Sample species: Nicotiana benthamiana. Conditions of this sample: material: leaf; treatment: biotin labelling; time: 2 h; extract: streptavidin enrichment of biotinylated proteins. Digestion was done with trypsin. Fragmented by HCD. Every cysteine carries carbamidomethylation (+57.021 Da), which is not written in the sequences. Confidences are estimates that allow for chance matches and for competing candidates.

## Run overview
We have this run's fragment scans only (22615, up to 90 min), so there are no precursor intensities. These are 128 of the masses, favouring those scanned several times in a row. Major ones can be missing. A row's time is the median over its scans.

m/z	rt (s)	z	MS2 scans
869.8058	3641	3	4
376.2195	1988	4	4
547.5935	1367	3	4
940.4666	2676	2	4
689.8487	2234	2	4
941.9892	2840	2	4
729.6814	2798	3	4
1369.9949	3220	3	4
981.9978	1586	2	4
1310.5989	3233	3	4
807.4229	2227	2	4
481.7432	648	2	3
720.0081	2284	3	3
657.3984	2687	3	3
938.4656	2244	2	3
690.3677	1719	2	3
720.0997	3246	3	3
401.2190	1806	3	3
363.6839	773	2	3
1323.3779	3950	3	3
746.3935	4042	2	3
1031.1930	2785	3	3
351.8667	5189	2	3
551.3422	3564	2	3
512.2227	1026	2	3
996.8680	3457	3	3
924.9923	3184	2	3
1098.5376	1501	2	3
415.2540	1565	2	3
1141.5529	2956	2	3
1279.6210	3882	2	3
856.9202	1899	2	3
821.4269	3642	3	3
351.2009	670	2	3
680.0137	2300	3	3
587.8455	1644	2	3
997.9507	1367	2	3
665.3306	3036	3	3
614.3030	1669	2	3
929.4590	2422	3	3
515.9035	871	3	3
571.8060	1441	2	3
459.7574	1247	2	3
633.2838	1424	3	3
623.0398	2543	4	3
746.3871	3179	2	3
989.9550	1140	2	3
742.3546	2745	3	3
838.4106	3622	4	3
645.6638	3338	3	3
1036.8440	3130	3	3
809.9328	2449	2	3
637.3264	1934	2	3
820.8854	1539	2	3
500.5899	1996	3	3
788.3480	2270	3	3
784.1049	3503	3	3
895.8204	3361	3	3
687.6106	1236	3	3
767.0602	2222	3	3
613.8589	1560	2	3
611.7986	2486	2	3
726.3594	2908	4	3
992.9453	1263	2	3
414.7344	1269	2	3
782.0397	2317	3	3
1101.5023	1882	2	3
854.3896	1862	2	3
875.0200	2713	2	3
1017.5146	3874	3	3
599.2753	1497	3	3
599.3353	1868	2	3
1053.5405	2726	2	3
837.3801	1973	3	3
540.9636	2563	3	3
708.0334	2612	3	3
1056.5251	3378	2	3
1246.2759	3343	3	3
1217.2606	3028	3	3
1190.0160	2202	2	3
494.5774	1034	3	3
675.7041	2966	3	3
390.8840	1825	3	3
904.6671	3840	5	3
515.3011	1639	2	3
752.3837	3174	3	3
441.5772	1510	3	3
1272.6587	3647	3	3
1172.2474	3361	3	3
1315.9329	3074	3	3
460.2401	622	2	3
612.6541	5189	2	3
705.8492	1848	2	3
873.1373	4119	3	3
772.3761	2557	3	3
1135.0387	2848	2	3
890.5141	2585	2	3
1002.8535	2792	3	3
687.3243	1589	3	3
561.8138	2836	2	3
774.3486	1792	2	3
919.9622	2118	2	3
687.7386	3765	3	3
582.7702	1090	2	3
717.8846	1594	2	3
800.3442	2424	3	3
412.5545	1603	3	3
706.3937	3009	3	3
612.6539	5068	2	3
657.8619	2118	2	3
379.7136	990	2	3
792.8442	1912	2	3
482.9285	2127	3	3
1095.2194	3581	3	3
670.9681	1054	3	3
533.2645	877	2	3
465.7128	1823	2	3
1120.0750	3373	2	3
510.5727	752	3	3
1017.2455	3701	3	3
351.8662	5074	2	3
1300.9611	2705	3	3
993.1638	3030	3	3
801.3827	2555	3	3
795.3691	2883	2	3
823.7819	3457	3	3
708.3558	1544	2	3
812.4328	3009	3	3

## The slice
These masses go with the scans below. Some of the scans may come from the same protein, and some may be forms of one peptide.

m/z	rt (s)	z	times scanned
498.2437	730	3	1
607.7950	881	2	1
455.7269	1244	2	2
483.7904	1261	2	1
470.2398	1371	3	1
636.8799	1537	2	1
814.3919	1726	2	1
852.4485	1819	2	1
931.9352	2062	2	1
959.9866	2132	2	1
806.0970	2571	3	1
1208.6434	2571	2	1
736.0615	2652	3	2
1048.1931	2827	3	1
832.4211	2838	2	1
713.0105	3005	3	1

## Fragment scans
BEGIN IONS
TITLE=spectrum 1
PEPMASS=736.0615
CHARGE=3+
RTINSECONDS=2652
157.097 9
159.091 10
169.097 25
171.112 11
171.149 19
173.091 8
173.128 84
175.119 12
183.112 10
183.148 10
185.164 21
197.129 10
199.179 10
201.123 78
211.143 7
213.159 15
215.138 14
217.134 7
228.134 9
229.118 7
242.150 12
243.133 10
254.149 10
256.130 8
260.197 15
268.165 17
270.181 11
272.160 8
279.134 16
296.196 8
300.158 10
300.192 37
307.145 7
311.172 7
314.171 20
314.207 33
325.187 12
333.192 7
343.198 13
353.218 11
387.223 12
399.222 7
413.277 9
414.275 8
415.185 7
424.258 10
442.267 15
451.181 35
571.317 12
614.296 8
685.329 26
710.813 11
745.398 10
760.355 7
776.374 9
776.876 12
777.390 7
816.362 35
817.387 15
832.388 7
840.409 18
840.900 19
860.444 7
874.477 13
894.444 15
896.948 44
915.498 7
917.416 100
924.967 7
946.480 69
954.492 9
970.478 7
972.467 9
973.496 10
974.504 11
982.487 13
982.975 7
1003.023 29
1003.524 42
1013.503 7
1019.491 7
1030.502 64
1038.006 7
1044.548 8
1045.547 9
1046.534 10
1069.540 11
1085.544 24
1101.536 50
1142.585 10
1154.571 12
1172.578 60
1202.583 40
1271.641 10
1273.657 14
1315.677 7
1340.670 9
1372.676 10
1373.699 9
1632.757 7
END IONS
Ion assignments:
260.197  y2 +IK
776.374  y12^2
840.409  y13^2 +Q
896.948  y14^2 +L
946.480  y15^2 +V
1003.023  y16^2 +I
201.123  b2 +SL
314.207  b3 +I
413.277  b4 +V
973.496  b16^2
183.112  b2-18
296.196  b3-18
173.128  a2
776.876  y12^2 iso1
1003.524  y16^2 iso1
First choice: SLIVLQENRDEFMQELIK at M+1 80%; or another sequence or form 20%
Protein: Isoflavone 2'-hydroxylase-like (LOC104242824, A0A1U7YBQ6, Nicotiana sylvestris), if the peptide is right

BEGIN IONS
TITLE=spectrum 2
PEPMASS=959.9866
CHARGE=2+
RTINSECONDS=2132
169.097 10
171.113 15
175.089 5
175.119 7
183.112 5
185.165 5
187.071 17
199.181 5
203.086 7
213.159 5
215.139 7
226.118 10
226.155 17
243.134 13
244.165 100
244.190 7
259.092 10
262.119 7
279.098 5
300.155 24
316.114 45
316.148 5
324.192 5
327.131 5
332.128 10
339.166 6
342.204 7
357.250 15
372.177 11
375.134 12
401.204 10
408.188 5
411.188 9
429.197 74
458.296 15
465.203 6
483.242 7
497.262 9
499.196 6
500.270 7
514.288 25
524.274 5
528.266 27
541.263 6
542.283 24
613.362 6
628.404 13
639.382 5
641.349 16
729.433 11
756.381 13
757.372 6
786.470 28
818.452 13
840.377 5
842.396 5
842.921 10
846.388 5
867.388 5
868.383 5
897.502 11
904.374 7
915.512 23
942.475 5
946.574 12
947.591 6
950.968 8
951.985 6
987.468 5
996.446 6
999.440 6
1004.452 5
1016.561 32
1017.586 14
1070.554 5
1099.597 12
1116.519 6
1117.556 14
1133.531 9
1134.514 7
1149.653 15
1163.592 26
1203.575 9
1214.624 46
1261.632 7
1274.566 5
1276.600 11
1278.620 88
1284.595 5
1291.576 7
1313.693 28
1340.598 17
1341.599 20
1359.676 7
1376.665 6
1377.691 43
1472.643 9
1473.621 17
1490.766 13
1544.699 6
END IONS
Ion assignments:
244.165  y2 +PK
357.250  y3 +L
458.296  y4 +T
628.404  y6 +GL
786.470  y8 +GT
915.512  y9 +E
1016.561  y10 +T
1163.592  y11 +M[Oxidation]
1278.620  y12 +D
1377.691  y13 +V
1490.766  y14 +L
171.113  b2 +IG
300.155  b3 +E
429.197  b4 +E
542.283  b5 +L
641.349  b6 +V
756.381  b7 +D
1004.452  b9 +M[Oxidation]T
1291.576  b12 +EGT
226.155  y2-18
897.502  y9-18
500.270  y10-17^2
1099.597  y11-64
1214.624  y12-64
1313.693  y13-64
1359.676  y13-18
411.188  b4-18
524.274  b5-18
1284.595  b13-64
1544.699  b15-18
401.204  a4
514.288  a5
185.165  int LV-28
187.071  int GE
213.159  int LV
215.139  int LT
243.134  int EL
259.092  int EE
316.114  int GEE
324.192  int ELV-18
342.204  int ELV
372.177  int EEL
First choice: IGEELVDM[Oxidation]TEGTGLTLPK 99%
Protein: Isoflavone 2'-hydroxylase-like (LOC104242824, A0A1U7YBQ6, Nicotiana sylvestris)

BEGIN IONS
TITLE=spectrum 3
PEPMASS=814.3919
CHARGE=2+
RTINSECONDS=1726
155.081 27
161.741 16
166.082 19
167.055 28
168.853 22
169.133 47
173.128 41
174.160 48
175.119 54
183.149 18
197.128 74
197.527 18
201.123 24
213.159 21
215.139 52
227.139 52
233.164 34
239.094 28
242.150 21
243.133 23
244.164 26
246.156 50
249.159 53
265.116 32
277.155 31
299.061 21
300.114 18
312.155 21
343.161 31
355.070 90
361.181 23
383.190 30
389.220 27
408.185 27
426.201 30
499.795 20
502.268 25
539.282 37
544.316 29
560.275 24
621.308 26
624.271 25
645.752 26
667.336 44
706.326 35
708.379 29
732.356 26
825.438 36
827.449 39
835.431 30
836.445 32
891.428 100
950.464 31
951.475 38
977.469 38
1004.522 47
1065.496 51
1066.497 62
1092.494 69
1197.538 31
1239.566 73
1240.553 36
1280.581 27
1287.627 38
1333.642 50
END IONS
Ion assignments:
175.119  y1 +R
246.156  y2 +A
361.181  y3 +D
621.308  y5 +M[Oxidation]I
891.428  y8 +GNV
1004.522  y9 +I
1280.581  y11 +EM[Oxidation]
277.155  b2 +IY
624.271  b5 +AEM[Oxidation]
1287.627  y12-64
1333.642  y12-18
560.275  b5-64
249.159  a2
First choice: IYAEM[Oxidation]IGNVM[Oxidation]IDAR 99%
Protein: Pyrophosphate--fructose 6-phosphate 1-phosphotransferase subunit beta (LOC104242303, A0A1U7XXK2, Nicotiana sylvestris)

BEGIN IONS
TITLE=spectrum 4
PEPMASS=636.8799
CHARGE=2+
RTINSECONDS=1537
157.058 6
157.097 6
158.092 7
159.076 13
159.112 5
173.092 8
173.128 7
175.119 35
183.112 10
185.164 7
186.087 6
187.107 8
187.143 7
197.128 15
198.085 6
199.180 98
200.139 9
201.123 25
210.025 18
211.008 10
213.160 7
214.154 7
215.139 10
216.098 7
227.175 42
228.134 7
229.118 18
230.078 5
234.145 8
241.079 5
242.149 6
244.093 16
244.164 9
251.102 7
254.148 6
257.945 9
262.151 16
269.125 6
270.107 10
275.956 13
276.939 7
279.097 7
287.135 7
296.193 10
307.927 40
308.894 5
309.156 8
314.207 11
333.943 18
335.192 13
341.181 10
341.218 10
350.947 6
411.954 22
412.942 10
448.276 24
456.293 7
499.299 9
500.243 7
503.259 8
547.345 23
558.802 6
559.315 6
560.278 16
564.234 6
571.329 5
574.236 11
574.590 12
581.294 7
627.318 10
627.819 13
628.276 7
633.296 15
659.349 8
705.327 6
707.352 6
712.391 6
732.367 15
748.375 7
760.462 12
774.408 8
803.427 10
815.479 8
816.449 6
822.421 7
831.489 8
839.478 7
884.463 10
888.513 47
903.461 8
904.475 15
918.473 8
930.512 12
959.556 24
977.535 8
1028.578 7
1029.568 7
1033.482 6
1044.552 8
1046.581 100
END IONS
Ion assignments:
234.145  y2 +SK
335.192  y3 +T
448.276  y4 +L
547.345  y5 +V
760.462  y7 +NV
831.489  y8 +A
888.513  y9 +G
959.556  y10 +A
1046.581  y11 +S
227.175  b2 +LL
314.207  b3 +S
1028.578  y11-18
1029.568  y11-17
571.329  y12-18^2
296.193  b3-18
199.180  a2
198.085  int SAG-18
216.098  int SAG
287.135  int SAGA
First choice: LLSAGANVVLTSK 99%
Protein: T-complex protein 1 subunit alpha (LOC104209973, A0A1U7US57, Nicotiana sylvestris)

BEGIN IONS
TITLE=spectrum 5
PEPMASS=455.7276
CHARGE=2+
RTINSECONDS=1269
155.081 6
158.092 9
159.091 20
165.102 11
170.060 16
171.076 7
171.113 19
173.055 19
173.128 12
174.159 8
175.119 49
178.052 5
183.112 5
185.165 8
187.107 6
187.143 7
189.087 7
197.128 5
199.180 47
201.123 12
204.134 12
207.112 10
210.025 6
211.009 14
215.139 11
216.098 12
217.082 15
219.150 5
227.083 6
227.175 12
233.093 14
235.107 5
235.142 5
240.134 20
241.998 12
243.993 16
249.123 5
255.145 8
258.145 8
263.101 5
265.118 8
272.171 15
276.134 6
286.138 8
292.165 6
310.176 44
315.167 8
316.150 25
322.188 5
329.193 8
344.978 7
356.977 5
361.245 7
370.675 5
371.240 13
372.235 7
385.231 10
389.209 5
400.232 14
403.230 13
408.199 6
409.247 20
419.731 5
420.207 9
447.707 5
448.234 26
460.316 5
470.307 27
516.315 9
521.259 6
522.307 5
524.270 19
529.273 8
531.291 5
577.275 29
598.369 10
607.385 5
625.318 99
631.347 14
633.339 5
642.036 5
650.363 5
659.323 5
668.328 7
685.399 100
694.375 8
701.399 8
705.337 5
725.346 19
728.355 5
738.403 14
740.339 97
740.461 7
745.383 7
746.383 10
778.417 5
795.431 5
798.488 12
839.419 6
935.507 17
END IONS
Ion assignments:
310.176  y2 +YK
409.247  y3 +V
524.270  y4 +D
625.318  y5 +T
738.403  y6 +L
795.431  y7 +G
173.055  b2 +DG
286.138  b3 +L
292.165  y2-18
389.209  y7-18^2
258.145  a3
First choice: DGLTDVYK 90%
Protein: Acetoacetyl-coenzyme A thiolase (NbACAT1a, A0A0H5BGR5, Nicotiana benthamiana)

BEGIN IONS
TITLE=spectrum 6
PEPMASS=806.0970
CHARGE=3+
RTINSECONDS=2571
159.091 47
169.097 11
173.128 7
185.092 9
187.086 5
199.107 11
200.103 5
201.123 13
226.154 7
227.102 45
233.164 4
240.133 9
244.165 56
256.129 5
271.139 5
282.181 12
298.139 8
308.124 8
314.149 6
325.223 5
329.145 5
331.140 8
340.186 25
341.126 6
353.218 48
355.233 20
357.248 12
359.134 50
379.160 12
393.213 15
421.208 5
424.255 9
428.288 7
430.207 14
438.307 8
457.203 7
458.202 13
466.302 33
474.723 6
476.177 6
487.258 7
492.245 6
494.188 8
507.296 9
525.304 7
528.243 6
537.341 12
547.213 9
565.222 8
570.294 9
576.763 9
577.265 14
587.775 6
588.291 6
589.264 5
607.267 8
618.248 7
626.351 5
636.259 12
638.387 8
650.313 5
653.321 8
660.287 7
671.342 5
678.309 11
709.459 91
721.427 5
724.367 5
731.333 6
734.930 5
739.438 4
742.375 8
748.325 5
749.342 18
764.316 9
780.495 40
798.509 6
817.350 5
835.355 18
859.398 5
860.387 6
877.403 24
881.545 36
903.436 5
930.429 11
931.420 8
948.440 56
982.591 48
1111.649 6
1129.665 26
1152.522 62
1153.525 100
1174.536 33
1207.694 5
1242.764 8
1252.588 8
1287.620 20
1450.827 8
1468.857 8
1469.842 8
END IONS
Ion assignments:
244.165  y2 +PK
357.248  y3 +I
428.288  y4 +A
709.459  y7 +PAL
355.233  y7^2
780.495  y8 +A
881.545  y9 +T
982.591  y10 +T
1129.665  y11 +F
734.930  y14^2 +PEL
201.123  b2 +IS
421.208  b4 +GY
492.245  b5 +A
607.267  b6 +D
678.309  b7 +A
749.342  b8 +A
877.403  b9 +Q
948.440  b10 +A
1174.536  b12 +PE
1287.620  b13 +L
226.154  y2-18
1111.649  y11-18
1450.827  y14-18
240.133  b3-18
589.264  b6-18
731.333  b8-18
859.398  b9-18
860.387  b9-17
930.429  b10-18
931.420  b10-17
173.128  a2
393.213  a4
650.313  a7
169.097  int AP
199.107  int PE-28
200.103  int AQ
227.102  int PE
271.139  int AAQ
282.181  int PAL
298.139  int APE
308.124  int SGY
329.145  int ADAA
340.186  int PEL
353.218  int APAL
379.160  int SGYA
466.302  int PALAI
487.258  int PELF
First choice: ISGYADAAQAPELFTTAPALAIPK 99%
Protein: Acetoacetyl-coenzyme A thiolase (NbACAT1a, A0A0H5BGR5, Nicotiana benthamiana)

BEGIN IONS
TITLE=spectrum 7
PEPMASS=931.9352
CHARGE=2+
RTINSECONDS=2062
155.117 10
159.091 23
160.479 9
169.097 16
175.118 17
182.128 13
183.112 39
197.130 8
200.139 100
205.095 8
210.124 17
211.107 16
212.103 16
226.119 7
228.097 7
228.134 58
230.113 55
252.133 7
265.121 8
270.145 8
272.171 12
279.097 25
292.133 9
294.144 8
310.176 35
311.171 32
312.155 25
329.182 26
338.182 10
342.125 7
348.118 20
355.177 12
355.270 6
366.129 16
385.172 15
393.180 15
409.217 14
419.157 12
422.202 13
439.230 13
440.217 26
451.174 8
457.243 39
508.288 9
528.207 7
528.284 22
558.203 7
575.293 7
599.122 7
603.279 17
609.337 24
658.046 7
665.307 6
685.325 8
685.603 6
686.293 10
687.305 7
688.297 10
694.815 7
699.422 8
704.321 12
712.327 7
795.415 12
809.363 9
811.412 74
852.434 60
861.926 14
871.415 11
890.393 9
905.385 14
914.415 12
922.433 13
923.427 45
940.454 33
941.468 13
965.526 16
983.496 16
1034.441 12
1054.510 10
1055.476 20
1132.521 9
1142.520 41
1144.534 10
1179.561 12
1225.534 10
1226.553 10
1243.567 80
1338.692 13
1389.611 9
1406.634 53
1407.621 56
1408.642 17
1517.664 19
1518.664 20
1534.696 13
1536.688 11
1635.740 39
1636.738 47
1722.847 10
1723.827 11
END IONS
Ion assignments:
310.176  y2 +YK
528.284  y4 +AF
811.412  y6 +PW
940.454  y7 +E
1055.476  y8 +D
1142.520  y9 +S
1243.567  y10 +T
1534.696  y12 +QY
1635.740  y13 +T
228.134  b2 +QV
329.182  b3 +T
457.243  b4 +Q
923.427  b8
1406.634  b12
922.433  y7-18
1225.534  y10-18
1226.553  y10-17
694.815  y11-18^2
1517.664  y12-17
809.363  y13-18^2
210.124  b2-18
211.107  b2-17
311.171  b3-18
312.155  b3-17
439.230  b4-18
440.217  b4-17
603.279  b5-17
704.321  b6-17
905.385  b8-18
1034.441  b9-18
1389.611  b12-17
1536.688  b13-17
200.139  a2
212.103  int TQ-18
230.113  int TQ
265.121  int YT
355.177  int PWA
393.180  int TQY
528.207  int DEPW
665.307  int PWAFY
159.091  imm W
1518.664  y12-17 iso1
1636.738  y13 iso1
First choice: QVTQYTSDEPWAFYK 99%
Protein: a variant or close relative of Betaine aldehyde dehydrogenase, chloroplastic-like (LOC104245802, A0A1U7YLS3, Nicotiana sylvestris)

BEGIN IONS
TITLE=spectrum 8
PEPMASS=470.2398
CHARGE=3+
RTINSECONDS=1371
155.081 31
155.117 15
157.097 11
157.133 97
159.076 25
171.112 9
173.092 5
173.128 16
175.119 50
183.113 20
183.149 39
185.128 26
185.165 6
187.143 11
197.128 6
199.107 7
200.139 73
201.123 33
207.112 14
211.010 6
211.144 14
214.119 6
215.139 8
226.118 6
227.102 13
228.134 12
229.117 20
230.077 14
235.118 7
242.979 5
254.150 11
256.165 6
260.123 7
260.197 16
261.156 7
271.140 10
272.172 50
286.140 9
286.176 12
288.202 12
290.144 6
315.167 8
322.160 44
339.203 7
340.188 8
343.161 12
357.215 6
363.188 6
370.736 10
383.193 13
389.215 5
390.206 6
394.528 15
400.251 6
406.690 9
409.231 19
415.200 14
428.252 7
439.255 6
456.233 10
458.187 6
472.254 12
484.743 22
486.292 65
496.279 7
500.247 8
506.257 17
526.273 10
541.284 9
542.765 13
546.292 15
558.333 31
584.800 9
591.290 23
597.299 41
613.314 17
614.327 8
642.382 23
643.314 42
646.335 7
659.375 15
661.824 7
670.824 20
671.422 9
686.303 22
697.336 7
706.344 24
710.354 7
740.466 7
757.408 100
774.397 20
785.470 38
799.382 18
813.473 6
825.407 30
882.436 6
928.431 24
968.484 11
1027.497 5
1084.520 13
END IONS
Ion assignments:
175.119  y1 +R
290.144  y2 +D
389.215  y3 +V
526.273  y4 +H
686.303  y5 +C
799.382  y6 +I
928.431  y7 +E
1027.497  y8 +V
1084.520  y9 +G
542.765  y9^2
591.290  y10^2 +P
394.528  y10^3
228.134  b2 +NI
200.139  a2
First choice: NIPGVEICHVDR 99%
Protein: a variant or close relative of 60S ribosomal protein L4-1-like (LOC104247289, A0A1U7YQQ1, Nicotiana sylvestris)

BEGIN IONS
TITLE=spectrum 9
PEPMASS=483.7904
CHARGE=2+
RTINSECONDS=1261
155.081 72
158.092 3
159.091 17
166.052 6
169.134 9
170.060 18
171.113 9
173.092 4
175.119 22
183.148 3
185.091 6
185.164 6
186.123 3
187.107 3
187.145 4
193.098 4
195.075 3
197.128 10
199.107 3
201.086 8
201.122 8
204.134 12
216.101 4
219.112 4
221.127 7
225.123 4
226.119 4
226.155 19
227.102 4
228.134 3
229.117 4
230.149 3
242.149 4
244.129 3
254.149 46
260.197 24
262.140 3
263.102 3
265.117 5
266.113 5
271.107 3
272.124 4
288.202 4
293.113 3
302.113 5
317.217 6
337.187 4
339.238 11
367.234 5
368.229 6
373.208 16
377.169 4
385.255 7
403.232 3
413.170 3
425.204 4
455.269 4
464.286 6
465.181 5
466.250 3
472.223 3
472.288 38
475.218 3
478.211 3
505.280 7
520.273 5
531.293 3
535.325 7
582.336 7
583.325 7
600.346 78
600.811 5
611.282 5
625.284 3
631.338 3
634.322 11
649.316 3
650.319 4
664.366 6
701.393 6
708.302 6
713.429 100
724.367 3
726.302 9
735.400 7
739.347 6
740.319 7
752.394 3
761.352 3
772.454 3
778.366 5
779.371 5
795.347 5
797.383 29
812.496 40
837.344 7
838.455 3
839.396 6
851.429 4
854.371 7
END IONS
Ion assignments:
175.119  y1 +R
288.202  y2 +I
385.255  y3 +P
472.288  y4 +S
600.346  y5 +Q
713.429  y6 +I
812.496  y7 +V
155.081  b2 +GP
254.149  b3 +V
367.234  b4 +I
158.092  y1-17
368.229  y3-17
228.134  y4-17^2
583.325  y5-17
226.155  a3
339.238  a4
169.134  int PV-28
185.091  int SP
197.128  int PV
242.149  int IQ
First choice: GPVIQSPIR 99%
Protein: uroporphyrinogen decarboxylase (LOC104220900, A0A1U7VUX0, Nicotiana sylvestris)

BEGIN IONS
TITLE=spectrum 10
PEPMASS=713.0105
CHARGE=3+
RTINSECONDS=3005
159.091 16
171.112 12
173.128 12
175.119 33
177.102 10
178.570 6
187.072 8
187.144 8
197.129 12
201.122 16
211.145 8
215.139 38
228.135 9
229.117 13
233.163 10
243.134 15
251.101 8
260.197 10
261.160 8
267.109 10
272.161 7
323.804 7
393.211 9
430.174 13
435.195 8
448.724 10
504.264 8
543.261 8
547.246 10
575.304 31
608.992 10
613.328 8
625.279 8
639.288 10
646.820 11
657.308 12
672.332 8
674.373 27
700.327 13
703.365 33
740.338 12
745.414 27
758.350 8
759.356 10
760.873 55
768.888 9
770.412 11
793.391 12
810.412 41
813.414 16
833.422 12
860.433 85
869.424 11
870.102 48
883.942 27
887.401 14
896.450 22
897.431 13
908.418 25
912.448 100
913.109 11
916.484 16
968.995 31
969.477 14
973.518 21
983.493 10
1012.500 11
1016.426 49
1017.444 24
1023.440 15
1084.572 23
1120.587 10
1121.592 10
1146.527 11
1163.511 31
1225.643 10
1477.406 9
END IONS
Ion assignments:
260.197  y2 +LK
504.264  y4 +DE
575.304  y5 +A
674.373  y6 +V
745.414  y7 +A
860.433  y8 +D
973.518  y9 +I
1120.587  y10 +F
759.356  b6
1017.444  b8 +EE
639.288  b10^2 +FI
983.493  y17-18^2
1121.592  y10 iso1
First choice: H[Oxidation]QYVNTEEFIDAVADELK 65%; or another sequence or form 35%
Protein: Isocitrate dehydrogenase [NADP] (LOC104229811, A0A1U7X1R6, Nicotiana sylvestris), if the peptide is right

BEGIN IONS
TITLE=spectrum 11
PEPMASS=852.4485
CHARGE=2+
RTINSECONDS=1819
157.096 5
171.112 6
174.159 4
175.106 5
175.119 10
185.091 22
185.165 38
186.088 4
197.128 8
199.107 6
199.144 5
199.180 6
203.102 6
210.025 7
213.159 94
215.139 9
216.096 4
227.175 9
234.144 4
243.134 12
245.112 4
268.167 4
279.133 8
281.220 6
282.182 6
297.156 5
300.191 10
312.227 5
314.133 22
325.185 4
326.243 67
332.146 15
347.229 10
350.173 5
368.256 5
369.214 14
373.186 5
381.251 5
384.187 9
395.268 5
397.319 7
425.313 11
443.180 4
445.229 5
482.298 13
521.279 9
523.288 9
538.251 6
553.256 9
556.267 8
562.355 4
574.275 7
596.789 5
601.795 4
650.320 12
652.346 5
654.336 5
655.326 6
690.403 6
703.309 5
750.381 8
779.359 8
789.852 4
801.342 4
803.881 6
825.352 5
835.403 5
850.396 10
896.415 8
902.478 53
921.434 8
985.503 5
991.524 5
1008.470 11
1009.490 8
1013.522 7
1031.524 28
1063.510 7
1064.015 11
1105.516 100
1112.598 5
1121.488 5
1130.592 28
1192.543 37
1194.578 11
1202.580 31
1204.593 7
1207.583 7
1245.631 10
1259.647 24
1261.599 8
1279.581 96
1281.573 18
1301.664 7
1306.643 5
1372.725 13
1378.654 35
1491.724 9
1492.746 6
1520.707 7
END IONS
Ion assignments:
521.279  y4
650.320  y5 +E
779.359  y6 +E
850.396  y7 +A
921.434  y8 +A
1008.470  y9 +S
1105.516  y10 +P
553.256  y10^2
1192.543  y11 +S
596.789  y11^2
1279.581  y12 +S
1378.654  y13 +V
1491.724  y14 +L
213.159  b2 +VL
326.243  b3 +L
425.313  b4 +V
185.165  a2
397.319  a4
157.096  int SP-28
185.091  int SP
197.128  int LT-18
199.180  int LL-28
215.139  int LT
227.175  int LL
282.182  int LVS-18
300.191  int LVS
First choice: VLLVSSPSAAEECLTK 99%
Protein: Isoflavone 2'-hydroxylase-like (LOC104242824, A0A1U7YBQ6, Nicotiana sylvestris)

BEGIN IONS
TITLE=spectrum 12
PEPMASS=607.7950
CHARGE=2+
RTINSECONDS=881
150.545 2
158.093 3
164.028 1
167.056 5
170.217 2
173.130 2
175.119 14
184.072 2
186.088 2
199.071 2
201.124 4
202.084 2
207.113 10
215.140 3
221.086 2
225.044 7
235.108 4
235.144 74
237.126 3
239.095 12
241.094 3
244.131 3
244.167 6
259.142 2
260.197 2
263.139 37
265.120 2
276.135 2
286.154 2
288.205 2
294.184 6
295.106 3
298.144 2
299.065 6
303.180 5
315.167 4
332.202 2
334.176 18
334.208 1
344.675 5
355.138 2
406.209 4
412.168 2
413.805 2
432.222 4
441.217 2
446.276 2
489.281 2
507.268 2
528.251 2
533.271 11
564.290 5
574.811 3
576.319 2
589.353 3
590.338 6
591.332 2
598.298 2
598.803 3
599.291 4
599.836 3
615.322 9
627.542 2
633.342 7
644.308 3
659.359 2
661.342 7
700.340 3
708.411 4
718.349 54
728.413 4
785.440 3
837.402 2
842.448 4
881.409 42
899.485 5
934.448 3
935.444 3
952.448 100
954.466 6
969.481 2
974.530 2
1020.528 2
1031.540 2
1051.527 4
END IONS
Ion assignments:
175.119  y1 +R
303.180  y3 +AG
432.222  y4 +E
533.271  y5 +T
718.349  y7 +GQ
881.409  y8 +Y
441.217  y8^2
952.448  y9 +A
1051.527  y10 +V
263.139  b2 +YV
334.176  b3 +A
158.093  y1-17
286.154  y3-17
644.308  y6-17
700.340  y7-18
934.448  y9-18
235.144  a2
599.291  precursor-17^2
186.088  int GQ
207.113  int AY-28
235.108  int AY
935.444  y9-18 iso1
First choice: YVAYGQTEAGR 99%
Protein: 12-oxophytodienoate reductase (LOC107773112, A0A1S3Y739, Nicotiana tabacum)

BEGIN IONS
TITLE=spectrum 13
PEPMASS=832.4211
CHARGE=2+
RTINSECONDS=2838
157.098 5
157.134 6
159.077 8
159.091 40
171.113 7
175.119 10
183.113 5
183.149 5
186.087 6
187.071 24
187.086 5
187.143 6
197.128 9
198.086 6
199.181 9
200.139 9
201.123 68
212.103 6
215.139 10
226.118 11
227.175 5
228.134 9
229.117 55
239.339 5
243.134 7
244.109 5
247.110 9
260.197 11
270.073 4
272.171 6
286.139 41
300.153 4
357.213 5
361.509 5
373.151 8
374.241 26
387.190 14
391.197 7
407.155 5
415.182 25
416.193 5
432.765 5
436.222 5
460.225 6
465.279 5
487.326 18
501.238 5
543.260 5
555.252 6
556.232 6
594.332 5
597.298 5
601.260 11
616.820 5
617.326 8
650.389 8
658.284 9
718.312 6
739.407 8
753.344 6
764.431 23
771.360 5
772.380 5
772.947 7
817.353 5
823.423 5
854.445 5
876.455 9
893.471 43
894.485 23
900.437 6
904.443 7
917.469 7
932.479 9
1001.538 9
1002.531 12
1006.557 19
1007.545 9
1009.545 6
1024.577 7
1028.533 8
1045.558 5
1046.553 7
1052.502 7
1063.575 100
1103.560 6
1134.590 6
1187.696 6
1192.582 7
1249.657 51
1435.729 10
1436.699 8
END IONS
Ion assignments:
260.197  y2 +IK
374.241  y3 +N
487.326  y4 +L
650.389  y5 +Y
764.431  y6 +N
893.471  y7 +E
1006.557  y8 +L
1063.575  y9 +G
1249.657  y10 +W
1435.729  y12 +GE
229.117  b2 +DL
286.139  b3 +G
415.182  b4 +E
601.260  b5 +W
658.284  b6 +G
771.360  b7 +L
357.213  y3-17
876.455  y7-17
1045.558  y9-18
1046.553  y9-17
616.820  y10-17^2
753.344  b7-18
201.123  a2
387.190  a4
823.423  precursor-18^2
159.077  int GE-28
171.113  int LG
187.071  int GE
200.139  int LN-28
215.139  int LE-28
228.134  int LN
243.134  int LE
244.109  int WG
300.153  int LGE
373.151  int GEW
391.197  int NYL
407.155  int ENY
159.091  imm W
First choice: DLGEWGLENYLNIK 99%
Protein: a variant or close relative of Betaine aldehyde dehydrogenase, chloroplastic-like (LOC104245802, A0A1U7YLS3, Nicotiana sylvestris)

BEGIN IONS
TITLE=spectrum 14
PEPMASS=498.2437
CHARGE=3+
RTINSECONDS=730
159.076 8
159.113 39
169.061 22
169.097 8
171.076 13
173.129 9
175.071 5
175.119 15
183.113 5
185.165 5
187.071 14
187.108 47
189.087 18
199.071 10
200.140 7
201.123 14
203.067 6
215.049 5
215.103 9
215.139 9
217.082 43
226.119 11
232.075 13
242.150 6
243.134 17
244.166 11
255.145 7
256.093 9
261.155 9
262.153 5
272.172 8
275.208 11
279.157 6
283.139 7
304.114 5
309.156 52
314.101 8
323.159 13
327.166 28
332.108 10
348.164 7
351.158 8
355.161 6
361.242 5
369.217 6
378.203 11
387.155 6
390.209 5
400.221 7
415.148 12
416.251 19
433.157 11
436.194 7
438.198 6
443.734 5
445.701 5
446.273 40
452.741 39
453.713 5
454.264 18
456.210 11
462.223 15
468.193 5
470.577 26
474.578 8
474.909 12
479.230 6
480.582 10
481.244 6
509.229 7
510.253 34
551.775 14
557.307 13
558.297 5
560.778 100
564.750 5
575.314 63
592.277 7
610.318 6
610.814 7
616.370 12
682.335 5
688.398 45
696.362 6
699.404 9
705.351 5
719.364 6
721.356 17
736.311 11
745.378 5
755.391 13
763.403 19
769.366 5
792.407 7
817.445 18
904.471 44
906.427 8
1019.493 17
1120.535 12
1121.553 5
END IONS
Ion assignments:
275.208  y2 +KK
446.273  y4 +GN
575.314  y5 +E
688.398  y6 +I
817.445  y7 +E
904.471  y8 +S
452.741  y8^2
1019.493  y9 +D
510.253  y9^2
560.778  y10^2 +T
610.318  y11^2 +V
682.335  y13^2 +GS
187.071  b2 +EG
557.307  y5-18
279.157  y5-18^2
400.221  y7-18^2
443.734  y8-18^2
551.775  y10-18^2
169.061  b2-18
256.093  b3-18
355.161  b4-18
456.210  b5-18
159.076  a2
304.114  int TDS
314.101  int DSE-18
332.108  int DSE
433.157  int TDSE
First choice: EGSVTDSEIEGNKK 99%
Protein: Isoflavone 2'-hydroxylase-like (LOC104242824, A0A1U7YBQ6, Nicotiana sylvestris)

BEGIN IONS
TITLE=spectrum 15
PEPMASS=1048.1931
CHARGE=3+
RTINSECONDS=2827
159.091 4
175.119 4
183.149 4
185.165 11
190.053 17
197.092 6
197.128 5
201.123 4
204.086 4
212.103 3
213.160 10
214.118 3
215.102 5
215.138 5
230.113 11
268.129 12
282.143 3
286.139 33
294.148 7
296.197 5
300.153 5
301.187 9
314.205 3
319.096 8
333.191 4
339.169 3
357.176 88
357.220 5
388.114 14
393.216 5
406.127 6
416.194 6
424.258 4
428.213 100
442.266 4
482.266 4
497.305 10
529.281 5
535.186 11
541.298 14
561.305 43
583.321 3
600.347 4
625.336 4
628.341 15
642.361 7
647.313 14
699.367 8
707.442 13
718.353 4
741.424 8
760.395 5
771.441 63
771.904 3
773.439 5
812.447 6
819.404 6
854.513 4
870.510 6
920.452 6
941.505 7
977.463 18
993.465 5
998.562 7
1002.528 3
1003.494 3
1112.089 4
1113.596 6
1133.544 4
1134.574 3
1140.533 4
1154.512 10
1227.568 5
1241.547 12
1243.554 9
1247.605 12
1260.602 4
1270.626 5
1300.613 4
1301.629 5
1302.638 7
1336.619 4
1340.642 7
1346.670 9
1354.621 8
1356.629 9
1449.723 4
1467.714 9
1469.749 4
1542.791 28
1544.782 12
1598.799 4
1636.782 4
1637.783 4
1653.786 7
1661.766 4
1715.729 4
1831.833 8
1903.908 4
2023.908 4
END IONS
Ion assignments:
294.148  y2 +M[Oxidation]K
393.216  y3 +V
561.305  y5 +PA
771.441  y7 +PL
870.510  y8 +V
998.562  y10 +GA
1113.596  y11 +D
1903.908  y18
1301.629  y25^2
215.102  b2 +[Acetyl]-AT
286.139  b3 +A
357.176  b4 +A
428.213  b5 +A
541.298  b6 +I
497.305  y5-64
707.442  y7-64
197.092  b2-18
268.129  b3-18
339.169  b4-18
197.128  int VP
201.123  int TV
214.118  int AAA
282.143  int PTT-18
300.153  int PTT
625.336  int PLPAVM[Oxidation]
First choice: [Acetyl]-ATAAAIPTTTVQALENDM[Oxidation]ATDGAVPLPAVM[Oxidation]K 99%
Protein: a variant or close relative of 60S ribosomal protein L4-1-like (LOC104247289, A0A1U7YQQ1, Nicotiana sylvestris)

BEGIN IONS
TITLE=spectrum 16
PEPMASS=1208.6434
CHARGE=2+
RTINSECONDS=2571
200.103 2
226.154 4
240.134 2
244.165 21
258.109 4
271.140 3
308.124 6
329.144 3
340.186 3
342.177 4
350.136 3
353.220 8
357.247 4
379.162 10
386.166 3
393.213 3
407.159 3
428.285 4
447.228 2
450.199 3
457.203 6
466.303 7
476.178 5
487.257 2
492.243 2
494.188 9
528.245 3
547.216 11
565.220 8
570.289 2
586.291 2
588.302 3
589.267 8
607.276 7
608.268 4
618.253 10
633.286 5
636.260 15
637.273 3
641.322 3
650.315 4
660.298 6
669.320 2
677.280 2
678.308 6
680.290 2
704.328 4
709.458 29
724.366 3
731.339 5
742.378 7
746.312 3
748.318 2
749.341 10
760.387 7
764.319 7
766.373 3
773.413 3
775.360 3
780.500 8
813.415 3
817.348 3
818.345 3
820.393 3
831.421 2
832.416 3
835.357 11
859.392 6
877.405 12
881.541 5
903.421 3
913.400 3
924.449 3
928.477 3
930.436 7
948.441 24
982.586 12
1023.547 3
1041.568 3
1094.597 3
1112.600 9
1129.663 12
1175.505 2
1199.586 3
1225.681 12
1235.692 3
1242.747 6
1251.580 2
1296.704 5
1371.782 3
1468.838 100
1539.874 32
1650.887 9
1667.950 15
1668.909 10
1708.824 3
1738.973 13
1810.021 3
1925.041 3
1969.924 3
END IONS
Same neutral mass as scan 6, in a different charge state and at about the same time. Recurring here: scan 6's y2, y3, y4, y7, y8, y9, y10 and y11.
Ion assignments:
244.165  y2 +PK
357.247  y3 +I
428.285  y4 +A
709.458  y7 +PAL
780.500  y8 +A
881.541  y9 +T
982.586  y10 +T
1129.663  y11 +F
1242.747  y12 +L
1371.782  y13 +E
1468.838  y14 +P
1539.874  y15 +A
1667.950  y16 +Q
1738.973  y17 +A
1810.021  y18 +A
1925.041  y19 +D
492.243  b5
607.276  b6 +D
678.308  b7 +A
749.341  b8 +A
877.405  b9 +Q
948.441  b10 +A
226.154  y2-18
1650.887  y16-17
240.134  b3-18
589.267  b6-18
660.298  b7-18
731.339  b8-18
859.392  b9-18
930.436  b10-18
650.315  a7
200.103  int AQ
258.109  int ADA
271.140  int AAQ
308.124  int SGY
329.144  int ADAA
340.186  int PEL
342.177  int AAQA
350.136  int YAD
353.220  int APAL
379.162  int SGYA
386.166  int DAAQ
407.159  int GYAD
466.303  int PALAI
487.257  int PELF
588.302  int PELFT
First choice: ISGYADAAQAPELFTTAPALAIPK 99%
Protein: Acetoacetyl-coenzyme A thiolase (NbACAT1a, A0A0H5BGR5, Nicotiana benthamiana)

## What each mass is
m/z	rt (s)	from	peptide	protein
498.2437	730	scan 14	EGSVTDSEIEGNKK	Isoflavone 2'-hydroxylase-like (A0A1U7YBQ6)
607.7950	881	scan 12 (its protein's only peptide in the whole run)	YVAYGQTEAGR	12-oxophytodienoate reductase (A0A1S3Y739) (rests on one peptide)
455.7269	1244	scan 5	DGLTDVYK	NbACAT1a
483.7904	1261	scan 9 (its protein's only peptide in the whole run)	GPVIQSPIR	uroporphyrinogen decarboxylase (A0A1U7VUX0) (rests on one peptide)
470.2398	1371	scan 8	NIPGVEICHVDR	a variant or close relative of 60S ribosomal protein L4-1-like (A0A1U7YQQ1)
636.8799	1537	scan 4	LLSAGANVVLTSK	T-complex protein 1 subunit alpha (A0A1U7US57)
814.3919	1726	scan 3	IYAEM[Oxidation]IGNVM[Oxidation]IDAR	Pyrophosphate--fructose 6-phosphate 1-phosphotransferase subunit beta (A0A1U7XXK2)
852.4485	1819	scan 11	VLLVSSPSAAEECLTK	Isoflavone 2'-hydroxylase-like (A0A1U7YBQ6)
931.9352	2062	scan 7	QVTQYTSDEPWAFYK	a variant or close relative of Betaine aldehyde dehydrogenase, chloroplastic-like (A0A1U7YLS3)
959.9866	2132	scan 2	IGEELVDM[Oxidation]TEGTGLTLPK	Isoflavone 2'-hydroxylase-like (A0A1U7YBQ6)
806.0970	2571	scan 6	ISGYADAAQAPELFTTAPALAIPK	NbACAT1a
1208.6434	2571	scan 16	ISGYADAAQAPELFTTAPALAIPK	NbACAT1a
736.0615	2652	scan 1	SLIVLQENRDEFMQELIK at M+1 (uncertain)	Isoflavone 2'-hydroxylase-like (A0A1U7YBQ6), if the peptide is right
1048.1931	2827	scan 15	[Acetyl]-ATAAAIPTTTVQALENDM[Oxidation]ATDGAVPLPAVM[Oxidation]K	a variant or close relative of 60S ribosomal protein L4-1-like (A0A1U7YQQ1)
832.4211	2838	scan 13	DLGEWGLENYLNIK	a variant or close relative of Betaine aldehyde dehydrogenase, chloroplastic-like (A0A1U7YLS3)
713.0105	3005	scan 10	H[Oxidation]QYVNTEEFIDAVADELK (uncertain)	Isocitrate dehydrogenase [NADP] (A0A1U7X1R6), if the peptide is right

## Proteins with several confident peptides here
- Scans 2, 11 and 14: 3 peptides of Isoflavone 2'-hydroxylase-like (LOC104242824, A0A1U7YBQ6, Nicotiana sylvestris). These scans cover residues 83-98, 272-285 and 480-497 of its 518 residues. Scan 1 may belong here too.
- Scans 5, 6 and 16: 2 peptides of Acetoacetyl-coenzyme A thiolase (NbACAT1a, A0A0H5BGR5, Nicotiana benthamiana). These scans cover residues 156-163 and 287-310 of its 404 residues.
- Scans 7 and 13: 2 peptides of Betaine aldehyde dehydrogenase, chloroplastic-like (LOC104245802, A0A1U7YLS3, Nicotiana sylvestris) or of its close relatives.
- Scans 8 and 15: 2 peptides of 60S ribosomal protein L4-1-like (LOC104247289, A0A1U7YQQ1, Nicotiana sylvestris) or of its close relatives.